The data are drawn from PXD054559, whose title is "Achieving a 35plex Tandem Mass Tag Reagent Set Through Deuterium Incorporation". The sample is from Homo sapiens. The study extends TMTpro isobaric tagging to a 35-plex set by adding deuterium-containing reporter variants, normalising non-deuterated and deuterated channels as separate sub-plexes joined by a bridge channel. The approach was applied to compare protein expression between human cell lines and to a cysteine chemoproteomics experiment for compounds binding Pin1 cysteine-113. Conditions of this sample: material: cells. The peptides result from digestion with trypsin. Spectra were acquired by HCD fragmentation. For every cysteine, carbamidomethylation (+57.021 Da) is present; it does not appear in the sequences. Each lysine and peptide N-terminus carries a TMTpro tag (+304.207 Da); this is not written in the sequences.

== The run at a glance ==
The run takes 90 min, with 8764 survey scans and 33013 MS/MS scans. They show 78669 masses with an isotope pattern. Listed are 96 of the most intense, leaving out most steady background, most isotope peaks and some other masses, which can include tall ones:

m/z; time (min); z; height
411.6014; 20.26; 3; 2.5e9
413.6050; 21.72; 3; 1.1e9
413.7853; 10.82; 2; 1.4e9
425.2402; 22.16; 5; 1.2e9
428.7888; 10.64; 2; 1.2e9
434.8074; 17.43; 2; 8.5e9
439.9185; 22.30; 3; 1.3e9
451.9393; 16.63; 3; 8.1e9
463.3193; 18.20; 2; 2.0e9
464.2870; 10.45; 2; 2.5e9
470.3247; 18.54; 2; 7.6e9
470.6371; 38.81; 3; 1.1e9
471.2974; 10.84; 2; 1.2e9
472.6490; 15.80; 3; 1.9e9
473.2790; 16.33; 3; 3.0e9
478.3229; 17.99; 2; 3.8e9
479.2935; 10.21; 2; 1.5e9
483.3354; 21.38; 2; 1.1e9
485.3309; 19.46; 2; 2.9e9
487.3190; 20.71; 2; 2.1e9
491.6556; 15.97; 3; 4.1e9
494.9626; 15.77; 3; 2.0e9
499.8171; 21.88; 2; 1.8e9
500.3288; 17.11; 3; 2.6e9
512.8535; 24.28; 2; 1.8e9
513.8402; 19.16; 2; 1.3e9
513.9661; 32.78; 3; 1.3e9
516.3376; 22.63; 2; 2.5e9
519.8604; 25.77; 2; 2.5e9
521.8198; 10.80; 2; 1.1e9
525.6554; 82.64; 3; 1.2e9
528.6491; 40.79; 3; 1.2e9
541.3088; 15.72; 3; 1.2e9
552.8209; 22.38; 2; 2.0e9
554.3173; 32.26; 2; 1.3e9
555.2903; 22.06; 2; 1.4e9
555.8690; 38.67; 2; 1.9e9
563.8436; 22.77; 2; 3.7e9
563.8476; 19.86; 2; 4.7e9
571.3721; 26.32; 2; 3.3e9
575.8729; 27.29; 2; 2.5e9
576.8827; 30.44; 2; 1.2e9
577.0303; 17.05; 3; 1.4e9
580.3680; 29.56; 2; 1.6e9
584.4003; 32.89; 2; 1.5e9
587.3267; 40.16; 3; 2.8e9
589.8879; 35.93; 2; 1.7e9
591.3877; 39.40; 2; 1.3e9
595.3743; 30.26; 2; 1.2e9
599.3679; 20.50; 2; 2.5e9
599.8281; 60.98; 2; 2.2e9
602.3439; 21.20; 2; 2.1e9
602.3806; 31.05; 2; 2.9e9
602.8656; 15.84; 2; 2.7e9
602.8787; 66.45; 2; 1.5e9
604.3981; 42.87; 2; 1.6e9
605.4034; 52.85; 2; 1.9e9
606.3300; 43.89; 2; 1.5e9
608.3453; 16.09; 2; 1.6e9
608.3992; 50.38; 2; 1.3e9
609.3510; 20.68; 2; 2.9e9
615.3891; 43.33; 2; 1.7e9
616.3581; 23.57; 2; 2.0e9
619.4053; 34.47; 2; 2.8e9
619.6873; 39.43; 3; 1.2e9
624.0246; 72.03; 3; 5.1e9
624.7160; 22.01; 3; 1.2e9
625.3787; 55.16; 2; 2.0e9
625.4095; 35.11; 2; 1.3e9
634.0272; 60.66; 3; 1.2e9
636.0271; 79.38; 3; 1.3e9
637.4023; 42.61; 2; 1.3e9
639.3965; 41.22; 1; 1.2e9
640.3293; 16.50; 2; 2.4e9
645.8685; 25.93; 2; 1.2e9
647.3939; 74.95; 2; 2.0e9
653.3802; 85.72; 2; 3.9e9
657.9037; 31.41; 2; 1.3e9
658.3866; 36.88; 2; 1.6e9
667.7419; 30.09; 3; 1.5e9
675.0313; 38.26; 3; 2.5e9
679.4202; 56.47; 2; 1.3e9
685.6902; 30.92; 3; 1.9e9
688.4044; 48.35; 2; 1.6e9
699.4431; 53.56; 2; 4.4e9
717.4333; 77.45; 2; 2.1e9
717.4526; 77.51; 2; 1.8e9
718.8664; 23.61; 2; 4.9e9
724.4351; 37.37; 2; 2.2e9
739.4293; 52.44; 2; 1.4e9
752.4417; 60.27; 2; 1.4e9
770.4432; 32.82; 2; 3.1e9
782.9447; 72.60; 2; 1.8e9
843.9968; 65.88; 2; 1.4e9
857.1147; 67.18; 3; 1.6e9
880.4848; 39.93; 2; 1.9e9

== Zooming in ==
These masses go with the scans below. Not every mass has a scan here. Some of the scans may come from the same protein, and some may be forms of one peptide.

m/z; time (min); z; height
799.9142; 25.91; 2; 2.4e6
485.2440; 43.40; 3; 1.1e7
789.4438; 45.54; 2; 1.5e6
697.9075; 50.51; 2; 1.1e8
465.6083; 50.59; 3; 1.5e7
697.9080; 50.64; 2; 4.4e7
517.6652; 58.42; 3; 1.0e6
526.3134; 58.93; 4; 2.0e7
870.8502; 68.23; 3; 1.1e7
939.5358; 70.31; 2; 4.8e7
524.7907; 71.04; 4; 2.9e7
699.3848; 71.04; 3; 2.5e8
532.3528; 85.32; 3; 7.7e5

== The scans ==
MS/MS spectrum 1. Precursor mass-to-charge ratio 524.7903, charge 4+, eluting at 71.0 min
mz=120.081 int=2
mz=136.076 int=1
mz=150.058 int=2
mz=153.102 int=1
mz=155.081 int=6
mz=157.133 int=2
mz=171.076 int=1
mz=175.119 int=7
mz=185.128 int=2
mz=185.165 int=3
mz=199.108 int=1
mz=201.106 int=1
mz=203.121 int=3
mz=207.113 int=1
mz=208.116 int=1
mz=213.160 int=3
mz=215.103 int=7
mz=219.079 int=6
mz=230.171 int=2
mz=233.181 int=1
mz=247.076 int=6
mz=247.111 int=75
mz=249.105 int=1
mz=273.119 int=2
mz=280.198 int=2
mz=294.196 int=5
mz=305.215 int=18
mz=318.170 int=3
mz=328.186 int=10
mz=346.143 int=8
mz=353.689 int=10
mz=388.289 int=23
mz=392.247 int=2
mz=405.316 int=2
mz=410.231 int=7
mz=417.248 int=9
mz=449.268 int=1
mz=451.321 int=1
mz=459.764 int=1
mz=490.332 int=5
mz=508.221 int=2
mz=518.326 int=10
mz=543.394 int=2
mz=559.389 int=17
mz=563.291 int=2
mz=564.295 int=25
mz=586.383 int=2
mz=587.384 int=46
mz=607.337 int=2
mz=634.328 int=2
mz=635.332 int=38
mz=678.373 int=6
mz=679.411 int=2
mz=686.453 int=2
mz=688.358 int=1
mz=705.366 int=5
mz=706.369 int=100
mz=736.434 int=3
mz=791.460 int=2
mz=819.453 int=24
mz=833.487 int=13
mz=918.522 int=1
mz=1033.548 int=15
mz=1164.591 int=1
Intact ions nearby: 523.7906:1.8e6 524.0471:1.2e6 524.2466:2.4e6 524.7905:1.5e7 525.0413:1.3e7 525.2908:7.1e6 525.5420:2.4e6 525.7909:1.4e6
What each peak is:
b(5) 706.369
y(2) 247.111
internal PGK 587.384
b(4) 635.332
b(3) 564.295
b(6) 819.453
intact tag 305.215
b(8) 1033.548
y(5) 833.487
internal IVD 328.186
y(5)²⁺ 417.248
internal VDM 346.143
internal VD 215.103
internal DM-CO 219.079
internal PG 155.081
internal DM 247.076
a(5) 678.373
internal GK 490.332
y(4) 736.434
internal IV-CO 185.165
internal IV 213.160
internal VPGK 686.453
b(1) 392.247
a(4) 607.337
y(1) 150.058
a(6) 791.460
y(3) 679.411
internal AI 185.128
internal AI-CO 157.133
b(9) 1164.591
b(5)-H2O 688.358
b(2) 449.268
b(7) 918.522
Leading candidate: SGDAAIVDMVPGKPM
Confidence: 99%
From: Elongation factor 1-alpha 1 (EEF1A1, P68104) (or a close relative)

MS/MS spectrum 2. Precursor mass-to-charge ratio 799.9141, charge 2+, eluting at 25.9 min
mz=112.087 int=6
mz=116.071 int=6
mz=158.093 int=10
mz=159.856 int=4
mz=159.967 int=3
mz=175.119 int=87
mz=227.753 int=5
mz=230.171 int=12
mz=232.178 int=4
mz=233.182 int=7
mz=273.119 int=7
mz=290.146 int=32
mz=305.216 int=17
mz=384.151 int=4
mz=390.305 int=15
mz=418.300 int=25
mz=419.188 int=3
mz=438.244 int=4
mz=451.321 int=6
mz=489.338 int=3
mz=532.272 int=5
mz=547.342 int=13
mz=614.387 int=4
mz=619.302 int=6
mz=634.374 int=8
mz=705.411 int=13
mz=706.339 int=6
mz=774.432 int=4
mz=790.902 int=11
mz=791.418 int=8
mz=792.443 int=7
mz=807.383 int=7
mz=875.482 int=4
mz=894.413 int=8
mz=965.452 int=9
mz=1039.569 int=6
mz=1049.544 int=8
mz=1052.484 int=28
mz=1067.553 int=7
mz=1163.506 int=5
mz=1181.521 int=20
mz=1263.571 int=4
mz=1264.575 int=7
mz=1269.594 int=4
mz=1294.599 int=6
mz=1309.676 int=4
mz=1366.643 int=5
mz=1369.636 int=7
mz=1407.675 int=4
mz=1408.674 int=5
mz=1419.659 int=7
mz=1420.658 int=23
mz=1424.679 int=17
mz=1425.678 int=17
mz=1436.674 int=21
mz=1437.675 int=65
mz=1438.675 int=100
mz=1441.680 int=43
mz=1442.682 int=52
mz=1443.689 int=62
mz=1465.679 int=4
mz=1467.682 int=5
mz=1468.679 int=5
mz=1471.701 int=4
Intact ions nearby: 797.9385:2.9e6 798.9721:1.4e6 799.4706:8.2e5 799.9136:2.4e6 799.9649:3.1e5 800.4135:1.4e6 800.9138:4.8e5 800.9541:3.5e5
What each peak is:
y(1) 175.119
y(2) 290.146
y(10) 1052.484
b(1) 418.300
y(11) 1181.521
intact tag 305.216
a(1) 390.305
b(4) 705.411
b(2) 547.342
prec-H2O²⁺ 790.902
y(1)-NH3 158.093
y(9) 965.452
b(3) 634.374
b(8)-H2O 1049.544
y(8) 894.413
b(8) 1067.553
y(7) 807.383
b(5) 792.443
y(2)-NH3 273.119
immonium R-NH3 112.087
y(5) 619.302
y(6) 706.339
y(11)-H2O 1163.506
y(4) 532.272
b(6)-H2O 875.482
b(5)-H2O 774.432
b(10) 1309.676
y(3) 419.188
Leading candidate: LESASTSSLEDR
Confidence: 99%
From: Pre-mRNA-splicing factor CWC25 homolog (CWC25, Q9NXE8)

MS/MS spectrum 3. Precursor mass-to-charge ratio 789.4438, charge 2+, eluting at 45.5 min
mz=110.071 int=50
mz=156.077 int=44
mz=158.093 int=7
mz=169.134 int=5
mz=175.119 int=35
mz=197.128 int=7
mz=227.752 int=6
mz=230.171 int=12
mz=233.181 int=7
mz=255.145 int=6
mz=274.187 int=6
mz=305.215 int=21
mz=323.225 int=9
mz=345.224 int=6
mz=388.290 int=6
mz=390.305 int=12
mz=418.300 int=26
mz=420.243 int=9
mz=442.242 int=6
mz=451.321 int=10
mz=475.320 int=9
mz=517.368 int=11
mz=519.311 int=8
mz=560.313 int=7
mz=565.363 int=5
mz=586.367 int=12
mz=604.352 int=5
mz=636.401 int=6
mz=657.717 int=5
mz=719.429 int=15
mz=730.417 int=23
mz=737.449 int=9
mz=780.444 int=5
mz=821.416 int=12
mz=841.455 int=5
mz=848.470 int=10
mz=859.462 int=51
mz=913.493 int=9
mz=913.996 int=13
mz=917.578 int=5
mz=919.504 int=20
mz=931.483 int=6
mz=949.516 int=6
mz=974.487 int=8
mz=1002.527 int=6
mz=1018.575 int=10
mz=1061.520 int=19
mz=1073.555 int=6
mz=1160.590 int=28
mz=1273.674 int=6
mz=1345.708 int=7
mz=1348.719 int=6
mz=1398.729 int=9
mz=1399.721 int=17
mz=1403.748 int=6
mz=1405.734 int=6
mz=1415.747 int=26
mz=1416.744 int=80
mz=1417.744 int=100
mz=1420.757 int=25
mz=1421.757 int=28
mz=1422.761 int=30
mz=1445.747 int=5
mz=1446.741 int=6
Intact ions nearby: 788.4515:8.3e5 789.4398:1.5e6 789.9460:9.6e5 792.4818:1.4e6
What each peak is:
y(8) 859.462
y(1) 175.119
y(11) 1160.590
b(1) 418.300
y(7) 730.417
intact tag 305.215
b(6) 919.504
y(10) 1061.520
b(4) 719.429
a(1) 390.305
b(2) 517.368
b(5) 848.470
b(7) 1018.575
y(9) 974.487
y(1)-NH3 158.093
y(5) 560.313
b(10)-NH3 1273.674
y(3) 345.224
y(4)-NH3 442.242
prec-H2O²⁺ 780.444
y(8)-H2O 841.455
Leading candidate: LVSDEAVTNGLR
Confidence: 99%
From: Vang-like protein 1 (VANGL1, Q8TAA9)

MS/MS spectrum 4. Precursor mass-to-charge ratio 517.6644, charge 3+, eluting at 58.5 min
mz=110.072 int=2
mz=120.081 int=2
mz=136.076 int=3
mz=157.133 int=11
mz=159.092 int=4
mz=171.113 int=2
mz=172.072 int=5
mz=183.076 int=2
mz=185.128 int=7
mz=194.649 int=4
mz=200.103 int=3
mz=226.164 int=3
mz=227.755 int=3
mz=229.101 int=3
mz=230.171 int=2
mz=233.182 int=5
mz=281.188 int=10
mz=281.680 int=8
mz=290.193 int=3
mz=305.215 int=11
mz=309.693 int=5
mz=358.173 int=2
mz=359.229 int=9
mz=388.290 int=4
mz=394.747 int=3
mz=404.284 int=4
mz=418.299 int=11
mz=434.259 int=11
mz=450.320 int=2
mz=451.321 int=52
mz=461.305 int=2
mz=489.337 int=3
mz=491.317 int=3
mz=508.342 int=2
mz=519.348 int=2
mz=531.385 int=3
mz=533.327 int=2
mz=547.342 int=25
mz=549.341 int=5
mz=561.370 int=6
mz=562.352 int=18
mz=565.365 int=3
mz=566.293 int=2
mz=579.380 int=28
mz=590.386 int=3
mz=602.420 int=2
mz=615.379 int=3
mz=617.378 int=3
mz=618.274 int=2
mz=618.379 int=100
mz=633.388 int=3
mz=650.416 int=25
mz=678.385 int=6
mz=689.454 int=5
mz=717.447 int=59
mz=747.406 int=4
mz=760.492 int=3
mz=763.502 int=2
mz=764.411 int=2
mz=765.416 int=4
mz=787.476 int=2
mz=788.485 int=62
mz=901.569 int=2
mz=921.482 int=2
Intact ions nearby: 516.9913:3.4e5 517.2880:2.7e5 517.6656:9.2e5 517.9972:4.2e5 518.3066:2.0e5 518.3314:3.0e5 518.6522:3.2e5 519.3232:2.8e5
What each peak is:
b(3) 618.379
b(5) 788.485
b(4) 717.447
y(1) 451.321
y(2) 579.380
y(3) 650.416
b(2) 547.342
y(2)-NH3 562.352
intact tag 305.215
b(1) 434.259
internal LA-CO 157.133
y(2)-NH3²⁺ 281.680
internal LA 185.128
y(2)-H2O 561.370
a(4) 689.454
internal AQ 200.103
a(3) 590.386
y(2)²⁺ 290.193
y(3)-NH3 633.388
a(5) 760.492
y(1)²⁺ 226.164
y(4) 763.502
a(2) 519.348
internal AV 171.113
b(6) 901.569
Leading candidate: ELAVALAQK
Confidence: 99%
From: Mesothelin (MSLN, Q13421)

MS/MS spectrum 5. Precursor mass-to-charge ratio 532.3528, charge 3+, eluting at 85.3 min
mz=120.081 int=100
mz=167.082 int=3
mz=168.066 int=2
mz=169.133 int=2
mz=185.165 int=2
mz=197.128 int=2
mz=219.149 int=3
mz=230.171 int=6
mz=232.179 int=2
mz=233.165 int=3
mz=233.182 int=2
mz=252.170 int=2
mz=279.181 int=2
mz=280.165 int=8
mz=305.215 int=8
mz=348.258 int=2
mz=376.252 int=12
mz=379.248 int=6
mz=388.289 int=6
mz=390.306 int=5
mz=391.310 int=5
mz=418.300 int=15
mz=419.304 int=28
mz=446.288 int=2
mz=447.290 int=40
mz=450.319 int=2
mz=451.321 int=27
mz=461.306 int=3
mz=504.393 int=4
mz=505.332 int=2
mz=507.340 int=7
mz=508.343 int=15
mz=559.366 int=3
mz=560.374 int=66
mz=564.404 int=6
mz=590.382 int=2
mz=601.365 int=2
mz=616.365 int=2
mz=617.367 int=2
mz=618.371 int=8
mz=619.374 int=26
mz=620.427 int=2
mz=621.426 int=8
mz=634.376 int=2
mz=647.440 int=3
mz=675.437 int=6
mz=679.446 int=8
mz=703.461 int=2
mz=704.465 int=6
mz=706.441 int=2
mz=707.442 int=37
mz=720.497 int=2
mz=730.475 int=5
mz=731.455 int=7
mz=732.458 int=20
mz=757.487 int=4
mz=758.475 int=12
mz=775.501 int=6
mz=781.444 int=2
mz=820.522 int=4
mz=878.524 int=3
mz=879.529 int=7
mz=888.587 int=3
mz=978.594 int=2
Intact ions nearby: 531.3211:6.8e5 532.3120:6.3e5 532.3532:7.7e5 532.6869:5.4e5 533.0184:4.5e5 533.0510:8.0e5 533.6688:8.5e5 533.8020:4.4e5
What each peak is:
immonium F 120.081
b(2) 560.374
b(3) 707.442
y(1) 451.321
y(4)-NH3 758.475
intact tag 305.215
a(3) 679.446
y(2) 564.404
y(4) 775.501
y(4)-H2O²⁺ 379.248
y(4)-H2O 757.487
b(4) 820.522
y(3) 647.440
y(5) 888.587
internal T(-18.01)I-CO 169.133
internal T(-18.01)I 197.128
Leading candidate: VRFLQT(-18.01)IK
Confidence: 90%
From: Programmed cell death protein 10 (PDCD10, Q9BUL8)

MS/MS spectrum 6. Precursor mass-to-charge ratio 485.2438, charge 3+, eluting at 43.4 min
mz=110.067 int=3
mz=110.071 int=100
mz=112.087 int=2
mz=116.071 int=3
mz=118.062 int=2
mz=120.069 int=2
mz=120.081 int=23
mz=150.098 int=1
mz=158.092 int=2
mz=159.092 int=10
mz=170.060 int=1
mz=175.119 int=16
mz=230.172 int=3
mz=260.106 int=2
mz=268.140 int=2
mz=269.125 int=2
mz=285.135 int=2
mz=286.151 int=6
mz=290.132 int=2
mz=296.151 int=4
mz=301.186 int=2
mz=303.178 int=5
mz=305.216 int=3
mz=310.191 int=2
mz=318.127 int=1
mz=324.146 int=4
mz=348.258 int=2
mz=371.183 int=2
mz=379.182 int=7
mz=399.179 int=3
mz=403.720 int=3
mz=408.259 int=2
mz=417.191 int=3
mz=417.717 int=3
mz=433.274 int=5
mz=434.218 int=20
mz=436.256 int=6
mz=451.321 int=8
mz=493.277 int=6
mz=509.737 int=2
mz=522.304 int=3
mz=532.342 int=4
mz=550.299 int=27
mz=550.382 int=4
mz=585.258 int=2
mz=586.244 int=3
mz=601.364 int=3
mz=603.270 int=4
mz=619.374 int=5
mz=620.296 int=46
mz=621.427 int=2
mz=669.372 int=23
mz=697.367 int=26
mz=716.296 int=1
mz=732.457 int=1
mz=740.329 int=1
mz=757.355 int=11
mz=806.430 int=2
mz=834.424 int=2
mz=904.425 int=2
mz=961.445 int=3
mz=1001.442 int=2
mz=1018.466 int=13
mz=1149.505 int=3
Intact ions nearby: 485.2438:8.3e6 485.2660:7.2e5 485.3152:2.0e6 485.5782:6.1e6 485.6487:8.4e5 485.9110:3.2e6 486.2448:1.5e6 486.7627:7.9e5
What each peak is:
immonium H 110.071
y(4) 620.296
b(3) 550.299
b(4) 697.367
a(4) 669.372
immonium F 120.081
y(3) 434.218
y(1) 175.119
y(8) 1018.466
y(5) 757.355
immonium W 159.092
y(5)²⁺ 379.182
y(2)-NH3 286.151
b(2) 493.277
b(1) 436.256
y(2) 303.178
internal HW 324.146
y(4)-NH3 603.270
internal HW-CO 296.151
a(3) 522.304
b(5)²⁺ 417.717
intact tag 305.216
internal GGFH 399.179
y(3)-NH3 417.191
y(7) 961.445
y(1)-NH3 158.092
immonium R-NH3 112.087
a(1) 408.259
internal MQ 260.106
b(5) 834.424
internal WM-CO 290.132
y(8)²⁺ 509.737
internal FH 285.135
a(5) 806.430
y(8)-NH3 1001.442
y(6) 904.425
y(5)-NH3 740.329
internal WM 318.127
Leading candidate: MGGFHWMQR
Confidence: 99%
From: Transcription elongation factor A protein-like 3 (TCEAL3, Q969E4) (or a close relative)

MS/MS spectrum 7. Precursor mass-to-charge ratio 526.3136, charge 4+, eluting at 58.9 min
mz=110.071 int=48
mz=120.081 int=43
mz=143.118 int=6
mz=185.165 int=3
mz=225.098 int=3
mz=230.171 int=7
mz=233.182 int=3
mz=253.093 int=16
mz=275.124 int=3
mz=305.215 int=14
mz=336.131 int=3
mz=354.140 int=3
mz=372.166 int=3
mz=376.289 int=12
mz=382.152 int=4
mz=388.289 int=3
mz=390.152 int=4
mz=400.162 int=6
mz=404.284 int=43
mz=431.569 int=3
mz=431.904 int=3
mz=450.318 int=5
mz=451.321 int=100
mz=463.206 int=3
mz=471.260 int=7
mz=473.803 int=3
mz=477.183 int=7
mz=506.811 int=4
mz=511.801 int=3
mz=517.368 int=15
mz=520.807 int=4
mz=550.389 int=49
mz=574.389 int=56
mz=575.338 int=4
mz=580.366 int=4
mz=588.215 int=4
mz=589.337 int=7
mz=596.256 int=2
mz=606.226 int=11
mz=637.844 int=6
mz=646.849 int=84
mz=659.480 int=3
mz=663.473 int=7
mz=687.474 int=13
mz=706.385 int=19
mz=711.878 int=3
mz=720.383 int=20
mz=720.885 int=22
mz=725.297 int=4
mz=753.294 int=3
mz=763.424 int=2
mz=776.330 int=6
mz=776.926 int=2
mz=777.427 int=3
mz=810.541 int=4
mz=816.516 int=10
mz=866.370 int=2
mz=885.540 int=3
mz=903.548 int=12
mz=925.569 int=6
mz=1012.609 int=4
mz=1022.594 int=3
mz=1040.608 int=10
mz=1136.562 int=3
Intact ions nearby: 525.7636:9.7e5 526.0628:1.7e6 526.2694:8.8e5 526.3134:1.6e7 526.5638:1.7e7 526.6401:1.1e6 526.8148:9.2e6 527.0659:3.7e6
What each peak is:
y(1) 451.321
b(9)²⁺ 646.849
b(3) 574.389
y(2) 550.389
immonium H 110.071
b(1) 404.284
immonium F 120.081
b(10)²⁺ M+1 720.885
b(10)²⁺ 720.383
internal HD 253.093
b(2) 517.368
intact tag 305.215
b(4) 687.474
b(6) 903.548
a(1) 376.289
b(7) 1040.608
b(5) 816.516
y(3) 663.473
b(8)²⁺ 589.337
internal SHHD 477.183
internal HDF 400.162
y(5) 925.569
b(9)-H2O²⁺ 637.844
internal HHD 390.152
a(7) 1012.609
y(4) 810.541
b(7)²⁺ 520.807
internal ESH 354.140
b(7)-H2O 1022.594
b(11)²⁺ M+1 777.427
b(6)-H2O 885.540
b(7)-H2O²⁺ 511.801
a(4) 659.480
b(9)³⁺ M+1 431.904
b(9)³⁺ 431.569
internal HH 275.124
internal SH 225.098
internal ESH-H2O 336.131
b(11)²⁺ 776.926
Leading candidate: VLGIESHHDFLVK
Confidence: 99%
From: Armadillo repeat-containing X-linked protein 3 (ARMCX3, Q9UH62)

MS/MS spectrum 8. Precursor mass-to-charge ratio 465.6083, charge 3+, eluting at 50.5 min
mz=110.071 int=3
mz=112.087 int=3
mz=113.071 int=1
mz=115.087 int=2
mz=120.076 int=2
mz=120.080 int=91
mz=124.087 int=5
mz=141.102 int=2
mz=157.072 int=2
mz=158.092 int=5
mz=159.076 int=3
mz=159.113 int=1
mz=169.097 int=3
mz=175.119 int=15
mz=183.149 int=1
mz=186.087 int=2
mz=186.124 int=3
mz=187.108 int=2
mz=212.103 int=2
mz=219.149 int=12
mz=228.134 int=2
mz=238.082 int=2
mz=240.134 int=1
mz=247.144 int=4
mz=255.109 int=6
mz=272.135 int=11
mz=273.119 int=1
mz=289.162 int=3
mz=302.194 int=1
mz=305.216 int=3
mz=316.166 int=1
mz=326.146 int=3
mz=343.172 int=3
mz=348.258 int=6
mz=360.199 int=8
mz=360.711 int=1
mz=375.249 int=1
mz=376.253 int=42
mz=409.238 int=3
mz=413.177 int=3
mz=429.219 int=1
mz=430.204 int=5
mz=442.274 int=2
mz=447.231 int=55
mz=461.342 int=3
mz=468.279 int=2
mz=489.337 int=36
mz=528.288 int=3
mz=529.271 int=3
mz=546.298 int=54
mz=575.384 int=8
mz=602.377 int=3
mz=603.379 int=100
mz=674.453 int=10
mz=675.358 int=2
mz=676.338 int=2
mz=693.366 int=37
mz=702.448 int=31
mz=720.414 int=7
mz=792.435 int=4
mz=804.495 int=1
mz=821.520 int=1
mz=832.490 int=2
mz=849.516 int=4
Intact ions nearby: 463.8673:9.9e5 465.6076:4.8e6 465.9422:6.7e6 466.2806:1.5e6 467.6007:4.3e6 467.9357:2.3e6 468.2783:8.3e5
What each peak is:
b(3) 603.379
immonium F 120.080
y(4) 447.231
y(5) 546.298
b(1) 376.253
y(6) 693.366
b(2) 489.337
b(4) 702.448
y(1) 175.119
internal VF-CO 219.149
y(2)-NH3 272.135
a(4) 674.453
y(3) 360.199
a(3) 575.384
internal SAN-H2O 255.109
a(1) 348.258
y(4)-NH3 430.204
y(1)-NH3 158.092
internal VF 247.144
y(7) 792.435
b(5) 849.516
y(5)-H2O 528.288
internal SA 159.076
y(3)-NH3 343.172
a(2) 461.342
intact tag 305.216
y(5)-NH3 529.271
y(2) 289.162
immonium R-NH3 112.087
internal VS-H2O 169.097
y(6)-NH3 676.338
internal AN 186.087
internal IN 228.134
internal VS 187.108
y(6)-H2O 675.358
b(5)-NH3 832.490
y(4)-H2O 429.219
internal SAN 273.119
a(5) 821.520
internal VS-CO 159.113
Leading candidate: AINVFVSANR
Confidence: 99%
From: Programmed cell death protein 10 (PDCD10, Q9BUL8)

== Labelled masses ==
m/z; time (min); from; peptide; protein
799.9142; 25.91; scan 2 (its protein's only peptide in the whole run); LESASTSSLEDR; CWC25 (rests on one peptide)
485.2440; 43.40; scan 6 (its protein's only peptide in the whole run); MGGFHWMQR; TCEAL3 (or a close relative) (rests on one peptide)
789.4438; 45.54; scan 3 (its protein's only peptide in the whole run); LVSDEAVTNGLR; VANGL1 (rests on one peptide)
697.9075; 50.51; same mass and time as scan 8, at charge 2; AINVFVSANR; PDCD10
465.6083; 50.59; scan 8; AINVFVSANR; PDCD10
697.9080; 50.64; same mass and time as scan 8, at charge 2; AINVFVSANR; PDCD10
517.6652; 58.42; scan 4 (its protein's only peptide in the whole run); ELAVALAQK; MSLN (rests on one peptide)
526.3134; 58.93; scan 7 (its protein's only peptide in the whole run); VLGIESHHDFLVK; ARMCX3 (rests on one peptide)
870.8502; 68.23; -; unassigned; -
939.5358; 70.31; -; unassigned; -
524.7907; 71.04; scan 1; SGDAAIVDMVPGKPM; EEF1A1 (or a close relative)
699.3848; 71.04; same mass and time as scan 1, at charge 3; SGDAAIVDMVPGKPM; EEF1A1 (or a close relative)
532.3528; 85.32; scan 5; VRFLQT(-18.01)IK; PDCD10

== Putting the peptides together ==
- Scans 5 and 8: 2 peptides of Programmed cell death protein 10 (PDCD10, Q9BUL8). These scans cover residues 125-132 and 187-196 of its 212 residues.